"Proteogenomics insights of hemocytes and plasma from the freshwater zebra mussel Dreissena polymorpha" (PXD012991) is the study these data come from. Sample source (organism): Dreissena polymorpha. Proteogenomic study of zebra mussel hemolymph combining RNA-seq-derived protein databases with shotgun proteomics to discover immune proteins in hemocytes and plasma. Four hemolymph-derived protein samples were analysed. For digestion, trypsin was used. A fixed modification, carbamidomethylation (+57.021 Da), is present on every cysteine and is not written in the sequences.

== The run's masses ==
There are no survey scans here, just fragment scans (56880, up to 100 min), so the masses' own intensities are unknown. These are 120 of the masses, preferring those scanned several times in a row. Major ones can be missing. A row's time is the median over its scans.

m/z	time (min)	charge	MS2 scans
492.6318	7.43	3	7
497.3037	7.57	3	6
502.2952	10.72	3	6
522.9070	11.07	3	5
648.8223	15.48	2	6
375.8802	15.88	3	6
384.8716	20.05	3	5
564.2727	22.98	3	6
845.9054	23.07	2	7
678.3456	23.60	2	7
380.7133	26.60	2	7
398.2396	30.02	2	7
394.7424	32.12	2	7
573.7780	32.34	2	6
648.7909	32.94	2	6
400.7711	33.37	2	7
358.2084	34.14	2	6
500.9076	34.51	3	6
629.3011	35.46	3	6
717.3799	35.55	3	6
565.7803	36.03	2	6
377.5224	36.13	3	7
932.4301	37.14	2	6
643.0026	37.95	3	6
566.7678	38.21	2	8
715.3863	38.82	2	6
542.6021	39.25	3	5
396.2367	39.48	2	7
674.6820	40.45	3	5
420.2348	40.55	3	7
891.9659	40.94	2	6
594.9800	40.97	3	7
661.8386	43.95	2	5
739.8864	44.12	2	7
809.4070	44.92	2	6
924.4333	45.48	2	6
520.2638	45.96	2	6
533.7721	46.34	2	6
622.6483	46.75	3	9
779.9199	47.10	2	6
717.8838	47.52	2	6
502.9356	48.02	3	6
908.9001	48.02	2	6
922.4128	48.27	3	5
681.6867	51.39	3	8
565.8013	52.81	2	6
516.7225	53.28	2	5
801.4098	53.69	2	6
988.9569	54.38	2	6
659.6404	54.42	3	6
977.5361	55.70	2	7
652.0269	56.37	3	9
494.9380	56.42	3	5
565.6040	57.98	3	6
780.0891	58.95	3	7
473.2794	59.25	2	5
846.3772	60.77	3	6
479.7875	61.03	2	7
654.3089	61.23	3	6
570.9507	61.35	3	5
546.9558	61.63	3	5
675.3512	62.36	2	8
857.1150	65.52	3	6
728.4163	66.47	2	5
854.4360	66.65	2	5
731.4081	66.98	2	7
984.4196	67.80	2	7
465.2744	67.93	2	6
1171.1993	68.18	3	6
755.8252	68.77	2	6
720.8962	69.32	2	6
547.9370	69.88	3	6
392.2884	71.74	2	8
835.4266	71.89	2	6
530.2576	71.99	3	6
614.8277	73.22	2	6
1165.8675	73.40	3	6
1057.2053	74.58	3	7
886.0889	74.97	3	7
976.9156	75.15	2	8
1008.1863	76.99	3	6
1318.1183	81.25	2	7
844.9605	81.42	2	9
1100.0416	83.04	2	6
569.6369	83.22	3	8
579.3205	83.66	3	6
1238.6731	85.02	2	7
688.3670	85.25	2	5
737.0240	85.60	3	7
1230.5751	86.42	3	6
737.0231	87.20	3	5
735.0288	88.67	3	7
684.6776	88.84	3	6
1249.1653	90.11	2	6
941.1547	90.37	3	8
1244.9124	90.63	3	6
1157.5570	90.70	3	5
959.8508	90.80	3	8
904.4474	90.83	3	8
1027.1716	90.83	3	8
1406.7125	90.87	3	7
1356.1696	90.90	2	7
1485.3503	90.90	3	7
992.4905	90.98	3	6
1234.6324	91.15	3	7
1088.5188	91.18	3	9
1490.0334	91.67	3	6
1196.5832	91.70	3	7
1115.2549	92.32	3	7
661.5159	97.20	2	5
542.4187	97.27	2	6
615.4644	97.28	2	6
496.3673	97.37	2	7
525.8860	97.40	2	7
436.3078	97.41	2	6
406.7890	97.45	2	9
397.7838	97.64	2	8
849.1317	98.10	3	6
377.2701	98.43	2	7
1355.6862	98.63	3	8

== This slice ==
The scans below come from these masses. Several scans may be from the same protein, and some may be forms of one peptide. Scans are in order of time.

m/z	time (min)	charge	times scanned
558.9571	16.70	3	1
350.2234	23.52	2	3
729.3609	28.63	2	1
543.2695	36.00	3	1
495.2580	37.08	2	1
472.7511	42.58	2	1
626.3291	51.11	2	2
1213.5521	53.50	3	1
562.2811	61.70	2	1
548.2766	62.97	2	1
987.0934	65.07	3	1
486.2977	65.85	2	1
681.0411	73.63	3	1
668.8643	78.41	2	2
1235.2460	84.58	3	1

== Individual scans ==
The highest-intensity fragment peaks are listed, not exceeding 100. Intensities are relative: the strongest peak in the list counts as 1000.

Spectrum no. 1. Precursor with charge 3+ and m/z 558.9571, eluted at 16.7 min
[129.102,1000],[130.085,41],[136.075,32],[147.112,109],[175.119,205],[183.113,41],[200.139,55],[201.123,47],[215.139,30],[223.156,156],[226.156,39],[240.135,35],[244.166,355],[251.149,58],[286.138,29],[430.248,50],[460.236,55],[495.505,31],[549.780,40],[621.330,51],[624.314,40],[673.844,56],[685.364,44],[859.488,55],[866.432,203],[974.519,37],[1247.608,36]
Explained peaks: [(129.102, "y1-H2O"), (244.166, "y2"), (147.112, "y1"), (673.844, "y13 2+"), (460.236, "y4"), (859.488, "y8"), (200.139, "b2"), (430.248, "y8 2+"), (130.085, "y1-NH3"), (183.113, "b2-NH3"), (624.314, "y12 2+"), (226.156, "y2-H2O"), (974.519, "y9"), (1247.608, "y12"), (286.138, "internal-EVG")]
Match: AKEVGSEDTGLKSEPK
Chance of being right: 99%
Alternative assignments: none
Source protein: K Homology domain-containing protein (DPMN_139312, A0A9D4G8X1)

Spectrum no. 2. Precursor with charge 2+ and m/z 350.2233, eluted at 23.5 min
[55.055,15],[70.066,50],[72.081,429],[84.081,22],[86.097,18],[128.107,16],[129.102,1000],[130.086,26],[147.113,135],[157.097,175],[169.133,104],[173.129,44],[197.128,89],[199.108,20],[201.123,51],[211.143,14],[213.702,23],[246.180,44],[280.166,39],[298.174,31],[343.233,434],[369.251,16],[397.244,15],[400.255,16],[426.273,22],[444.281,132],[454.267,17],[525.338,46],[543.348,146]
Explained peaks: [(129.102, "a2"), (343.233, "y3"), (72.081, "imm(V)"), (157.097, "b2"), (543.348, "y5"), (147.113, "y1"), (444.281, "y4"), (169.133, "internal-PV-CO"), (197.128, "internal-PV"), (201.123, "internal-VT"), (70.066, "imm(P)"), (525.338, "y5-H2O"), (173.129, "internal-VT-CO"), (246.180, "y2"), (280.166, "internal-VTP-H2O"), (298.174, "internal-VTP"), (130.086, "y1-NH3"), (426.273, "y4-H2O"), (84.081, "imm(K-NH3)"), (199.108, "internal-TP"), (454.267, "b5"), (397.244, "internal-VVTP")]
Match: GVVTPVK
Chance of being right: 99%
Alternative assignments: none
Source protein: Uncharacterized protein (DPMN_152285, A0A9D4FGY2)

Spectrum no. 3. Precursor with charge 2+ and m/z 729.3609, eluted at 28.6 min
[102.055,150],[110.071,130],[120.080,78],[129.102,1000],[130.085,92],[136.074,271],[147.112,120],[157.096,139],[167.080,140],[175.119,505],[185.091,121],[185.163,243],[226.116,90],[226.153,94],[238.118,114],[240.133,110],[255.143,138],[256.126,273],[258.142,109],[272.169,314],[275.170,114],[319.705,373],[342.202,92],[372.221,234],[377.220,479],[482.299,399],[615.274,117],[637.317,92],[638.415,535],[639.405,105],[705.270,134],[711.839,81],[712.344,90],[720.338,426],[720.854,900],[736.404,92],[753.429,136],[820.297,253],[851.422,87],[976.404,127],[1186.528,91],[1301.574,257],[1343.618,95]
Explained peaks: [(720.854, "p-NH3 2+"), (638.415, "y5"), (175.119, "y1"), (377.220, "y6 2+"), (720.338, "p-H2O 2+"), (482.299, "y4"), (272.169, "y2"), (256.126, "b3"), (136.074, "imm(Y)"), (820.297, "b8"), (167.080, "b2-H2O"), (157.096, "a2"), (255.143, "y2-NH3"), (753.429, "y6"), (705.270, "b7"), (976.404, "b9"), (185.091, "b2"), (238.118, "b3-H2O"), (1343.618, "y12-NH3"), (637.317, "y11 2+"), (736.404, "y6-NH3"), (1186.528, "b11"), (851.422, "y7-NH3")]
Match: PSANGYDDRPLPR
Chance of being right: 99%
Alternative assignments: none
Source protein: RRM domain-containing protein (DPMN_101506, A0A9D4LIW2)

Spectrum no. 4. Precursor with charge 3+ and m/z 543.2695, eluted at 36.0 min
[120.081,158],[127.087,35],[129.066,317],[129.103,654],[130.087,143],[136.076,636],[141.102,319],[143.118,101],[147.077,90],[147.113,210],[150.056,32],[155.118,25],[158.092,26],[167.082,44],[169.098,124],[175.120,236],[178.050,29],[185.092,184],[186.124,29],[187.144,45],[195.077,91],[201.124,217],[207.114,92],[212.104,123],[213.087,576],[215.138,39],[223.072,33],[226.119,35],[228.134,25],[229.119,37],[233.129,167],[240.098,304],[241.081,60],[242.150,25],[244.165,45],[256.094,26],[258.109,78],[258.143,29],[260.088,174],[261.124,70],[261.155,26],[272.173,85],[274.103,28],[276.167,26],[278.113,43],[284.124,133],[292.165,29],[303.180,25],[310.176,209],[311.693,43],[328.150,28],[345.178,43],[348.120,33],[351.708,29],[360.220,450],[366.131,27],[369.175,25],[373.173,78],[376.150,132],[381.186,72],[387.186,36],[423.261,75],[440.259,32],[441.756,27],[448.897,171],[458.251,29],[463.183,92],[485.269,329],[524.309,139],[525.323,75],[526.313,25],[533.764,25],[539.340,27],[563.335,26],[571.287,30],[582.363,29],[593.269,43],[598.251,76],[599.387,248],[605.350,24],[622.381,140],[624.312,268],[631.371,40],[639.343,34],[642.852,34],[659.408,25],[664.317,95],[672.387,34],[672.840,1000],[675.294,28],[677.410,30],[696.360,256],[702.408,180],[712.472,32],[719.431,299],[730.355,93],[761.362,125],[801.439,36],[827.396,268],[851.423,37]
Explained peaks: [(672.840, "y11 2+"), (136.076, "imm(Y)"), (360.220, "y6 2+"), (485.269, "y8 2+"), (141.102, "a2"), (719.431, "y6"), (624.312, "y10 2+"), (175.120, "y1"), (702.408, "y6-NH3"), (448.897, "y11 3+"), (622.381, "y5"), (284.124, "b3"), (376.150, "internal-DPY"), (169.098, "b2"), (730.355, "y12 2+"), (463.183, "internal-PYDS"), (272.173, "y2"), (525.323, "y4"), (311.693, "y5 2+"), (348.120, "internal-YDS-H2O"), (351.708, "y6-NH3 2+"), (292.165, "internal-PPP"), (441.756, "y7 2+"), (366.131, "internal-YDS"), (158.092, "y1-NH3"), (303.180, "y5-NH3 2+"), (605.350, "y5-NH3")]
Match: APDPYDSYPPPRPR
Chance of being right: 99%
Alternative assignments: none
Source protein: RRM domain-containing protein (DPMN_101506, A0A9D4LIW2)

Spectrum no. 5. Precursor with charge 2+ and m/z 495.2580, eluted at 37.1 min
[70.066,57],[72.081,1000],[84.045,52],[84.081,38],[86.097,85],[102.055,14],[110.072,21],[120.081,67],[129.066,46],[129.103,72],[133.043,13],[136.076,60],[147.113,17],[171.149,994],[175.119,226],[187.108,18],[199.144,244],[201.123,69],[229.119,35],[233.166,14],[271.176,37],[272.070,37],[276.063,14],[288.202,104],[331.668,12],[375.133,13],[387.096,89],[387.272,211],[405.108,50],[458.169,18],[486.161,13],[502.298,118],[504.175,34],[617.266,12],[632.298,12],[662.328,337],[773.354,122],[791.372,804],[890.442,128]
Explained peaks: [(72.081, "imm(V)"), (171.149, "a2"), (791.372, "y6"), (662.328, "y5"), (199.144, "b2"), (175.119, "y1"), (387.272, "y3"), (890.442, "y7"), (773.354, "y6-H2O"), (502.298, "y4"), (288.202, "y2"), (387.096, "internal-ECD-H2O"), (86.097, "imm(L/I)"), (201.123, "internal-VE-CO"), (84.045, "imm(E-H2O)"), (405.108, "internal-ECD"), (271.176, "y2-NH3"), (229.119, "internal-VE"), (504.175, "internal-VECD"), (102.055, "imm(E)"), (276.063, "internal-CD"), (133.043, "imm(C(cam))"), (375.133, "internal-CDV"), (331.668, "y5 2+")]
Match: VVECDVLR
Chance of being right: 99%
Alternative assignments: none
Source protein: RRM domain-containing protein (DPMN_101506, A0A9D4LIW2)

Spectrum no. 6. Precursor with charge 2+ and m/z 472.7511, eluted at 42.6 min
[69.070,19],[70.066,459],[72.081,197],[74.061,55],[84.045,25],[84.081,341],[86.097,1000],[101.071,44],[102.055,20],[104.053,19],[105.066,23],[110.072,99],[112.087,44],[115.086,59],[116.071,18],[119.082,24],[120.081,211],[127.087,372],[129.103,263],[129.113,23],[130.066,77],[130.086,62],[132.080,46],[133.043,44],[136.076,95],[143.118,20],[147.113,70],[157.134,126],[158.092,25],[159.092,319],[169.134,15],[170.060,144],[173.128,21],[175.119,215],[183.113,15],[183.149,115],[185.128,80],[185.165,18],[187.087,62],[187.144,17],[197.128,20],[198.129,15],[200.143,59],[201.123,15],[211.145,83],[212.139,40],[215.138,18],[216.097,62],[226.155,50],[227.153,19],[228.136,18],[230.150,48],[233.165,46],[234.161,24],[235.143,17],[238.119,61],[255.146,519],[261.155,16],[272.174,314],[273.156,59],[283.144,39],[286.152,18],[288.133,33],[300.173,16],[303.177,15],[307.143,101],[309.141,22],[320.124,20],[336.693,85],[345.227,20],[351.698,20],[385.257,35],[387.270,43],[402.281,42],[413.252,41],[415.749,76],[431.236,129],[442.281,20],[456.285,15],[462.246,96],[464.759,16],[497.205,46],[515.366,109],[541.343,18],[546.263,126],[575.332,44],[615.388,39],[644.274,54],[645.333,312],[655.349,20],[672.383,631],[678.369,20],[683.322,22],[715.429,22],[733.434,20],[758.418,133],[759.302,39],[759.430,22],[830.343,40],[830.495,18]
Explained peaks: [(86.097, "imm(L/I)"), (159.092, "imm(W)"), (272.174, "a2"), (645.333, "y5"), (175.119, "y1"), (72.081, "imm(V)"), (758.418, "y6"), (431.236, "y3"), (546.263, "y4"), (101.071, "imm(Q)"), (112.087, "imm(R-NH3)"), (158.092, "y1-NH3"), (84.045, "imm(Q-NH3)"), (129.113, "imm(R)"), (286.152, "y2-NH3"), (300.173, "b2"), (303.177, "y2")]
Match: WLVDQQR
Chance of being right: 99%
Alternative assignments: none
Source protein: Uncharacterized protein (DPMN_036568, A0A9D4M9N4)

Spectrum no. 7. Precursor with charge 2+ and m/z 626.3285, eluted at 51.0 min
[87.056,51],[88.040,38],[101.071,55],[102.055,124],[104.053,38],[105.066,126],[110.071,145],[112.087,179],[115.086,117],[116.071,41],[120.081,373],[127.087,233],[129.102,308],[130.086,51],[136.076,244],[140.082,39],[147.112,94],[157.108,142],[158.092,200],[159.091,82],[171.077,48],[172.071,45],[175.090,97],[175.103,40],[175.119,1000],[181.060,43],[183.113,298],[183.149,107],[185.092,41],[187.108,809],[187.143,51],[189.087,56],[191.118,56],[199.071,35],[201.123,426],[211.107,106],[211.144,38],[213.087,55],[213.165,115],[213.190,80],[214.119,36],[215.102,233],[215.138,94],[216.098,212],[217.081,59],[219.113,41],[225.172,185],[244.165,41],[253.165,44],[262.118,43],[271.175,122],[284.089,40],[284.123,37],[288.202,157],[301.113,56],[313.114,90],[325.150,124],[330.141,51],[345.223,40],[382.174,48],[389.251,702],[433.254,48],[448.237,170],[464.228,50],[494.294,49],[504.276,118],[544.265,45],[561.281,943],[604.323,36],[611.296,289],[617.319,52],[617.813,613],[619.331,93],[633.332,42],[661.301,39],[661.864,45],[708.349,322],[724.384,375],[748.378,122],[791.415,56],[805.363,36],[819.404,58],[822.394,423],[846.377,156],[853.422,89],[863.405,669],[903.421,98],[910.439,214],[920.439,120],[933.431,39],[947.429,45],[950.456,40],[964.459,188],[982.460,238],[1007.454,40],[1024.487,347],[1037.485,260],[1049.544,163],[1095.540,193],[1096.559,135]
Explained peaks: [(175.119, "y1"), (389.251, "y3"), (863.405, "b6"), (617.813, "p-NH3 2+"), (136.076, "imm(Y)"), (982.460, "y7"), (158.092, "y1-NH3"), (1095.540, "y8"), (964.459, "b7"), (112.087, "imm(R-NH3)"), (288.202, "y2"), (846.377, "b6-NH3"), (157.108, "y1-H2O"), (102.055, "imm(E)"), (748.378, "b5"), (271.175, "y2-NH3"), (504.276, "y4"), (619.331, "b4"), (159.091, "imm(W)"), (819.404, "y6"), (617.319, "p-H2O 2+"), (433.254, "b3"), (947.429, "b7-NH3"), (253.165, "b2-NH3"), (88.040, "imm(D)")]
Match: RLYWEDTLR
Chance of being right: 99%
Alternative assignments: none
Source protein: Uncharacterized protein (DPMN_152285, A0A9D4FGY2)
Likely co-fragmented peptide: EVNGELYCLR/2 at m/z 626.80, with y3 448.237, y4 611.296, y5 724.384, y6 853.422, y7 910.439, y8 1024.487

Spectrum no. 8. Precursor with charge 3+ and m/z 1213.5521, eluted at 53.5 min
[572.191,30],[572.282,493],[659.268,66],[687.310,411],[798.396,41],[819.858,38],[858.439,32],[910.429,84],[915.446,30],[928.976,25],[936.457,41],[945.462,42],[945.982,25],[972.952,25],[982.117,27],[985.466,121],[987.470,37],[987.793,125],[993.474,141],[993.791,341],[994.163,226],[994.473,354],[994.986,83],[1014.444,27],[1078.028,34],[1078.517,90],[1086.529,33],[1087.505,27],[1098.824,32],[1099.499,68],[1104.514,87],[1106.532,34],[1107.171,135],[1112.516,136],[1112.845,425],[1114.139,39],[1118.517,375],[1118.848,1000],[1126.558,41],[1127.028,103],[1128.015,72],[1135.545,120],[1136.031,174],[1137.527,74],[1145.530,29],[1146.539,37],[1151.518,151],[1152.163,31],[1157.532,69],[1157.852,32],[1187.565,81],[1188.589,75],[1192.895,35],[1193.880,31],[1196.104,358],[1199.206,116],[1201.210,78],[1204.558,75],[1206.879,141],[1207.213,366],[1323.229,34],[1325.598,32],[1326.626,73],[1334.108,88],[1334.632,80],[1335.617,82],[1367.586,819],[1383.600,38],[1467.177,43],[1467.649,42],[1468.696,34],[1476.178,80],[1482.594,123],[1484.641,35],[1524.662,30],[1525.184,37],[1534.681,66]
Explained peaks: [(1118.848, "y27 3+ iso1"), (1367.586, "y11"), (572.282, "y4"), (687.310, "y5"), (1118.517, "y27 3+"), (1207.213, "p-NH3 3+"), (1206.879, "p-H2O 3+"), (1482.594, "y12"), (1135.545, "b19 2+"), (1127.028, "b19-NH3 2+"), (659.268, "b6"), (1467.177, "b25-NH3 2+"), (819.858, "y13 2+"), (1078.028, "b18 2+"), (1524.662, "b26-NH3 2+"), (1014.444, "y16 2+")]
Match: APDPYDSYPPPRPRPYERDPYAAYDDYYAR via the M+2 peak
Chance of being right: 60%
Alternative assignments: none
Source protein: RRM domain-containing protein (DPMN_101506, A0A9D4LIW2), if the peptide is right

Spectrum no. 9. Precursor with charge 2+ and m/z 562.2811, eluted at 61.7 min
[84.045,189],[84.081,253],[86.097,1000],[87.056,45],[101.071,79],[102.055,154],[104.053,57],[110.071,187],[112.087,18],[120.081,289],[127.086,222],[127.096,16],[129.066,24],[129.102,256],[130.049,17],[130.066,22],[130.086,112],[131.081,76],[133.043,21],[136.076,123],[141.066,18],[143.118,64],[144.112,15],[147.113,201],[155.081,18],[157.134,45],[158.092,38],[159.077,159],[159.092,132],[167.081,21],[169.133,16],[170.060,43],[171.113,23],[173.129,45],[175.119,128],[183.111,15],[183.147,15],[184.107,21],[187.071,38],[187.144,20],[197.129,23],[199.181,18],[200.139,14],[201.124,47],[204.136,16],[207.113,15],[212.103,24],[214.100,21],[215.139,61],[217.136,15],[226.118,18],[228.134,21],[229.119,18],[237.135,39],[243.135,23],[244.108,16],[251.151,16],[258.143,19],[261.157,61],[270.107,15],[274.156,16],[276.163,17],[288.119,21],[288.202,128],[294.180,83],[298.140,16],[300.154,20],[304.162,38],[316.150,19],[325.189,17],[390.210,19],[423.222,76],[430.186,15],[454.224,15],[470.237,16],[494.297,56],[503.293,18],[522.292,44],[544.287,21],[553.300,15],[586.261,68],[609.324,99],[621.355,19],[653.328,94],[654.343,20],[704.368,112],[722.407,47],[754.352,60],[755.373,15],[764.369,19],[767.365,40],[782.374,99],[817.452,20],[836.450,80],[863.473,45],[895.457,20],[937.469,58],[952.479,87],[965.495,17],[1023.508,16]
Explained peaks: [(86.097, "imm(L/I)"), (120.081, "imm(F)"), (129.102, "y1-H2O"), (84.081, "imm(K-NH3)"), (147.113, "y1"), (84.045, "imm(E-H2O)"), (159.077, "b2"), (102.055, "imm(E)"), (130.086, "y1-NH3"), (609.324, "y5"), (294.180, "y2"), (836.450, "y7"), (131.081, "a2"), (494.297, "y4"), (722.407, "y6"), (87.056, "imm(N)"), (288.119, "b3"), (316.150, "internal-IDS"), (141.066, "b2-H2O"), (965.495, "y8"), (298.140, "internal-IDS-H2O"), (270.107, "b3-H2O")]
Match: TGENIDSLFK
Chance of being right: 90%
Alternative assignments: none
Source protein: Ras-related protein Rab-24 (DPMN_066749, A0A9D3YW38)

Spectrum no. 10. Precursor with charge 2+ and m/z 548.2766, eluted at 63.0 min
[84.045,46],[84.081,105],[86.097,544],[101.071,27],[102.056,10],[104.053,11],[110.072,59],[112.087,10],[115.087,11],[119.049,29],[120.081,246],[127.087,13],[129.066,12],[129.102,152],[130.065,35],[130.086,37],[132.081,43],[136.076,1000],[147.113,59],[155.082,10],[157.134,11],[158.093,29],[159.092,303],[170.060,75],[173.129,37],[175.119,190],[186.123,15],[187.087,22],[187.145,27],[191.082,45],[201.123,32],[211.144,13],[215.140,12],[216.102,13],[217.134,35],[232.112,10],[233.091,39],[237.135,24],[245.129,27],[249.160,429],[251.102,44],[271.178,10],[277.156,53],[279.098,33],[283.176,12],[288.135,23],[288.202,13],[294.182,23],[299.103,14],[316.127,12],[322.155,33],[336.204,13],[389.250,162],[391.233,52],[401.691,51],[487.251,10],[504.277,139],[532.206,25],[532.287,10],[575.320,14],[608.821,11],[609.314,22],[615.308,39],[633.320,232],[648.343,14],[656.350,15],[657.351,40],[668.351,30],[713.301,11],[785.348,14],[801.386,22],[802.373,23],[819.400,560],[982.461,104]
Against scan 7, this peptide measures about 156.10 Da lighter. Recurring here: that scan's y1, y2, y3, y4, y6 and y7. Shifted by that mass: that scan's b3 to 277.156 (b2 here).
Explained peaks: [(136.076, "imm(Y)"), (819.400, "y6"), (86.097, "imm(L/I)"), (249.160, "a2"), (159.092, "imm(W)"), (633.320, "y5"), (175.119, "y1"), (389.250, "y3"), (504.277, "y4"), (982.461, "y7"), (277.156, "b2"), (401.691, "y6-NH3 2+"), (84.045, "imm(E-H2O)"), (615.308, "y5-H2O"), (158.093, "y1-NH3"), (187.145, "internal-TL-CO"), (532.206, "internal-WEDT"), (288.135, "internal-WE-CO"), (802.373, "y6-NH3"), (801.386, "y6-H2O"), (288.202, "y2"), (316.127, "internal-WE"), (215.140, "internal-TL"), (102.056, "imm(E)"), (487.251, "y4-NH3"), (112.087, "imm(R-NH3)"), (271.178, "y2-NH3")]
Match: LYWEDTLR
Chance of being right: 99%
Alternative assignments: none
Source protein: Uncharacterized protein (DPMN_152285, A0A9D4FGY2)

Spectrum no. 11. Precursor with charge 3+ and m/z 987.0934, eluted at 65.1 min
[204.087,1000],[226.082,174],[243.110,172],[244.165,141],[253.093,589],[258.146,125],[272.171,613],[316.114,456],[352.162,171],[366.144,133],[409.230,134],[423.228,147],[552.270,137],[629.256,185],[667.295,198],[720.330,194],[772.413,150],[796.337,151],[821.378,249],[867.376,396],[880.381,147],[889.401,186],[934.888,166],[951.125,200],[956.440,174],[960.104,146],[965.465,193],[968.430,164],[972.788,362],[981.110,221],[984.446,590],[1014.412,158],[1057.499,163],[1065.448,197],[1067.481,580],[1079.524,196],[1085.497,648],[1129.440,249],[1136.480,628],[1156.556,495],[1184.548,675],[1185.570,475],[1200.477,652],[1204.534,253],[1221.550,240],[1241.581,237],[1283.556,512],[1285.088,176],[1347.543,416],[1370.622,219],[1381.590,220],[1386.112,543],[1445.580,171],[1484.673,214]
Explained peaks: [(1184.548, "b10"), (1200.477, "y10"), (1085.497, "b9"), (1136.480, "y10-CH4SO"), (984.446, "b8"), (1067.481, "b9-H2O"), (316.114, "internal-AED"), (1347.543, "y11"), (867.376, "y7"), (821.378, "b7"), (1129.440, "y9"), (1241.581, "b11"), (1370.622, "b12"), (1484.673, "b13"), (667.295, "y5"), (720.330, "b6"), (352.162, "b6-NH3 2+"), (1057.499, "a9"), (1014.412, "y8"), (796.337, "y6"), (423.228, "y3"), (552.270, "y4"), (258.146, "y2-H2O")]
Match: YDRGEVTYTVGENQFADM[Oxidation]AEDEFEK
Chance of being right: 99%
Alternative assignments: none
Source protein: Uncharacterized protein (DPMN_152285, A0A9D4FGY2)

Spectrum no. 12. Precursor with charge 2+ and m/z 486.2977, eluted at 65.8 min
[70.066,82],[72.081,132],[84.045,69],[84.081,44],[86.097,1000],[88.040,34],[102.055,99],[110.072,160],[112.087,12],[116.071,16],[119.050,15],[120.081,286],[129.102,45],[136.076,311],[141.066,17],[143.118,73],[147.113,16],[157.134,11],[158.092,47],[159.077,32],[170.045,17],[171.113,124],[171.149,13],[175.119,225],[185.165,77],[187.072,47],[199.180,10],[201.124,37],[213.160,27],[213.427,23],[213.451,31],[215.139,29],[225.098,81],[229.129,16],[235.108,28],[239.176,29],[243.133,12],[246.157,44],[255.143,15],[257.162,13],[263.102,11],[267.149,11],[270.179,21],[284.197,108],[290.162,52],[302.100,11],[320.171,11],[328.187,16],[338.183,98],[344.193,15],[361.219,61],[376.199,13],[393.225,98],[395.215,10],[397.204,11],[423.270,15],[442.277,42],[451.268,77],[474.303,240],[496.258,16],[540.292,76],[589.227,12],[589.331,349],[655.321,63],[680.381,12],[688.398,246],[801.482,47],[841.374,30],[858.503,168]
Explained peaks: [(86.097, "imm(L/I)"), (589.331, "y5"), (688.398, "y6"), (474.303, "y4"), (175.119, "y1"), (858.503, "y8"), (72.081, "imm(V)"), (171.113, "b2"), (284.197, "b3"), (185.165, "internal-LV-CO"), (143.118, "a2"), (361.219, "y3"), (158.092, "y1-NH3"), (801.482, "y7"), (201.124, "internal-IS"), (88.040, "imm(D)"), (213.160, "internal-LV"), (270.179, "internal-GLV"), (328.187, "internal-LVD"), (344.193, "y3-NH3"), (257.162, "y2-NH3"), (112.087, "imm(R-NH3)")]
Match: LGLVDISVR
Chance of being right: 99%
Alternative assignments: none
Source protein: Uncharacterized protein (DPMN_036568, A0A9D4M9N4)
Likely co-fragmented peptide: HSLLYGEDFFAR/3 at m/z 485.57, with b2 225.098, y2 246.157, b3 338.183, y3 393.225, b4 451.268, y4 540.292, y5 655.321

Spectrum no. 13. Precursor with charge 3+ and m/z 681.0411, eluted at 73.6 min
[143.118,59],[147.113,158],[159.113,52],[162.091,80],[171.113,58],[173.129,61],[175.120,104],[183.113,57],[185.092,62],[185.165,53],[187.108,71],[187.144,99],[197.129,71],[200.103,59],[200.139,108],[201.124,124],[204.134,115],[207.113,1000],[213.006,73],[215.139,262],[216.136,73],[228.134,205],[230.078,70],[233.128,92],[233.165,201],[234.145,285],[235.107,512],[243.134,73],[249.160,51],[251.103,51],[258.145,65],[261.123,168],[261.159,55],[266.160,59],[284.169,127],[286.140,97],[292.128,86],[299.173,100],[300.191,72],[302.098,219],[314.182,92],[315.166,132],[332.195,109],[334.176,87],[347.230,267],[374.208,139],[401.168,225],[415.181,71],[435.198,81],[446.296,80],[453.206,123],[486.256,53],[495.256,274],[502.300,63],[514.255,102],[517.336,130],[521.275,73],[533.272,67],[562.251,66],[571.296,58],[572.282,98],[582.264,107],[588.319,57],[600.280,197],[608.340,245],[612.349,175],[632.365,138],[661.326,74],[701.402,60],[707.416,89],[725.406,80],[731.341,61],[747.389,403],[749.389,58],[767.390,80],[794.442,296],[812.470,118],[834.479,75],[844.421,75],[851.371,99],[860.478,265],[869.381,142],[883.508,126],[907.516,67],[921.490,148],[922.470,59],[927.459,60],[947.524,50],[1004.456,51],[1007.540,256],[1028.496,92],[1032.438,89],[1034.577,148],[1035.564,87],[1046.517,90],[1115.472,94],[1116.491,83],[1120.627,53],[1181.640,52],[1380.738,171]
Explained peaks: [(207.113, "a2"), (235.107, "b2"), (747.389, "y7"), (234.145, "y2"), (347.230, "y3"), (860.478, "y8"), (215.139, "y4-NH3 2+"), (1007.540, "y9"), (401.168, "internal-DDAV"), (302.098, "internal-DDA"), (1380.738, "y12"), (147.113, "y1"), (1034.577, "b9"), (921.490, "b8"), (374.208, "internal-PYI"), (632.365, "y6"), (517.336, "y5"), (299.173, "internal-VQA"), (286.140, "internal-DAV"), (334.176, "b3"), (446.296, "y4"), (216.136, "y2-H2O"), (521.275, "internal-PYIF"), (300.191, "internal-VIS"), (415.181, "internal-IDDA"), (533.272, "b5"), (502.300, "internal-KPYI"), (749.389, "internal-PYIFID"), (1120.627, "y10"), (1181.640, "b10")]
Match: SFVQAKPYIFIDDAVISK
Chance of being right: 99%
Alternative assignments: none
Source protein: Uncharacterized protein (DPMN_036568, A0A9D4M9N4)

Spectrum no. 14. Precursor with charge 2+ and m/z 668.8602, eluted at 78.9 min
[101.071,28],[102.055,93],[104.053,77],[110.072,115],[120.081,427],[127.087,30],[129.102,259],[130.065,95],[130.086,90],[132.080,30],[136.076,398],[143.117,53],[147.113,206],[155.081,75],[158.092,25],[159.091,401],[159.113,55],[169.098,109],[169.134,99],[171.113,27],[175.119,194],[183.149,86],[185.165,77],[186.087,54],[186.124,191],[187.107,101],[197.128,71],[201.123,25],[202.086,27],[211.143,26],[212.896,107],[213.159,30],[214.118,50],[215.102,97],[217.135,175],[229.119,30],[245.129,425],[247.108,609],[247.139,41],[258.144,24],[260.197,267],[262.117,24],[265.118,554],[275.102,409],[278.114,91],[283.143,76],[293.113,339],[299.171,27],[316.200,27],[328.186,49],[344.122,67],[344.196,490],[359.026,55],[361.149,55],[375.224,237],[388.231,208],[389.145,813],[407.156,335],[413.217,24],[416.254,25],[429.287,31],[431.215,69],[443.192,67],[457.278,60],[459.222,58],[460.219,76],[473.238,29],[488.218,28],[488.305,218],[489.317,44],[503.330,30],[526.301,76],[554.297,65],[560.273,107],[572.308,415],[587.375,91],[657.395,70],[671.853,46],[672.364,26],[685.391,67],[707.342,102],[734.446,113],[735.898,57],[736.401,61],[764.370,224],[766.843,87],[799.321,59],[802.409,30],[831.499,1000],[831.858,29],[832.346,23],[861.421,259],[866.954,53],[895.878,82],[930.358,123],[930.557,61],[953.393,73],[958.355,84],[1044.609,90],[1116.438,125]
Explained peaks: [(831.499, "y7"), (389.145, "b3-H2O"), (265.118, "a2"), (344.196, "internal-VPF"), (120.081, "imm(F)"), (245.129, "internal-PF"), (572.308, "internal-PFVID"), (275.102, "b2-H2O"), (136.076, "imm(Y)"), (293.113, "b2"), (407.156, "b3"), (260.197, "y2"), (129.102, "y1-H2O"), (375.224, "y3"), (488.305, "y4"), (147.113, "y1"), (186.124, "internal-NV-CO"), (217.135, "internal-PF-CO"), (734.446, "y6"), (169.134, "internal-VP-CO"), (102.055, "a1"), (278.114, "internal-YN"), (587.375, "y5"), (130.086, "y1-NH3"), (1044.609, "y9"), (185.165, "internal-VI-CO"), (197.128, "internal-VP"), (685.391, "internal-PFVIDL"), (930.557, "y8"), (457.278, "y8-NH3 2+"), (214.118, "internal-NV"), (328.186, "internal-VID"), (213.159, "internal-VI"), (229.119, "internal-ID"), (488.218, "b4-H2O"), (201.123, "internal-ID-CO"), (416.254, "y7 2+")]
Match: EYNVPFVIDLK
Chance of being right: 99%
Alternative assignments: none
Source protein: Uncharacterized protein (DPMN_036568, A0A9D4M9N4)

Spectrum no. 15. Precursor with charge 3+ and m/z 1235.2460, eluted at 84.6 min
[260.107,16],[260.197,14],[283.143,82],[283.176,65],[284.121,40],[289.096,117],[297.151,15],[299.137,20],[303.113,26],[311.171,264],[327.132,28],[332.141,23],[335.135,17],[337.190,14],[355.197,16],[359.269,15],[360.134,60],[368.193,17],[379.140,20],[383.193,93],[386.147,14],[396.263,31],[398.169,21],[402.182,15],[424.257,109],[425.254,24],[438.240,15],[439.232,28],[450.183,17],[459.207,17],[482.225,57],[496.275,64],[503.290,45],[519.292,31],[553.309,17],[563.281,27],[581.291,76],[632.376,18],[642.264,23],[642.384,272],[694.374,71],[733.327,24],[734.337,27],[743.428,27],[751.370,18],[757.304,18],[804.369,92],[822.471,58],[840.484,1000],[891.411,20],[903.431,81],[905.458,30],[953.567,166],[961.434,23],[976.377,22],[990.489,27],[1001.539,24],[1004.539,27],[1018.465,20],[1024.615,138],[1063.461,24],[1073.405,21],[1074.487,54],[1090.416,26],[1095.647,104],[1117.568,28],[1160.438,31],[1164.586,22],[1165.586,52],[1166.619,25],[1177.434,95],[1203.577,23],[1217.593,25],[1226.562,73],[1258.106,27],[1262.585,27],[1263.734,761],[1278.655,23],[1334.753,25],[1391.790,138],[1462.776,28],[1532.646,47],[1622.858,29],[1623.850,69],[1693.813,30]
Explained peaks: none
Match: unassigned

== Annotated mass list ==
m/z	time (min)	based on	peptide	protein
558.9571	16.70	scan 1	AKEVGSEDTGLKSEPK	K Homology domain-containing protein (A0A9D4G8X1)
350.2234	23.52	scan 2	GVVTPVK	Uncharacterized protein (A0A9D4FGY2)
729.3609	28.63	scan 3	PSANGYDDRPLPR	RRM domain-containing protein (A0A9D4LIW2)
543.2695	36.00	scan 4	APDPYDSYPPPRPR	RRM domain-containing protein (A0A9D4LIW2)
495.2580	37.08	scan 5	VVECDVLR	RRM domain-containing protein (A0A9D4LIW2)
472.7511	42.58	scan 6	WLVDQQR	Uncharacterized protein (A0A9D4M9N4)
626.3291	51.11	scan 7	RLYWEDTLR	Uncharacterized protein (A0A9D4FGY2)
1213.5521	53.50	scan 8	APDPYDSYPPPRPRPYERDPYAAYDDYYAR via the M+2 peak (uncertain)	RRM domain-containing protein (A0A9D4LIW2), if the peptide is right
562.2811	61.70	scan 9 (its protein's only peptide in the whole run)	TGENIDSLFK	Ras-related protein Rab-24 (A0A9D3YW38) (rests on one peptide)
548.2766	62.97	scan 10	LYWEDTLR	Uncharacterized protein (A0A9D4FGY2)
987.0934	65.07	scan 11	YDRGEVTYTVGENQFADM[Oxidation]AEDEFEK	Uncharacterized protein (A0A9D4FGY2)
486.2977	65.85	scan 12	LGLVDISVR	Uncharacterized protein (A0A9D4M9N4)
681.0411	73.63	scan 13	SFVQAKPYIFIDDAVISK	Uncharacterized protein (A0A9D4M9N4)
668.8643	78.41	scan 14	EYNVPFVIDLK	Uncharacterized protein (A0A9D4M9N4)
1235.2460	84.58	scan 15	no label	-

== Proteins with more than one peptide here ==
- Scans 2, 7, 10 and 11: 4 peptides of Uncharacterized protein (DPMN_152285, A0A9D4FGY2). These scans cover residues 62-70, 79-103 and 140-146 of its 273 residues.
- Scans 3, 4 and 5: 3 peptides of RRM domain-containing protein (DPMN_101506, A0A9D4LIW2). These scans cover residues 29-36, 114-127 and 237-249 of its 337 residues. Scan 8 may belong here too.
- Scans 6, 12, 13 and 14: 4 peptides of Uncharacterized protein (DPMN_036568, A0A9D4M9N4). These scans cover residues 203-211, 235-245, 369-386 and 390-396 of its 789 residues.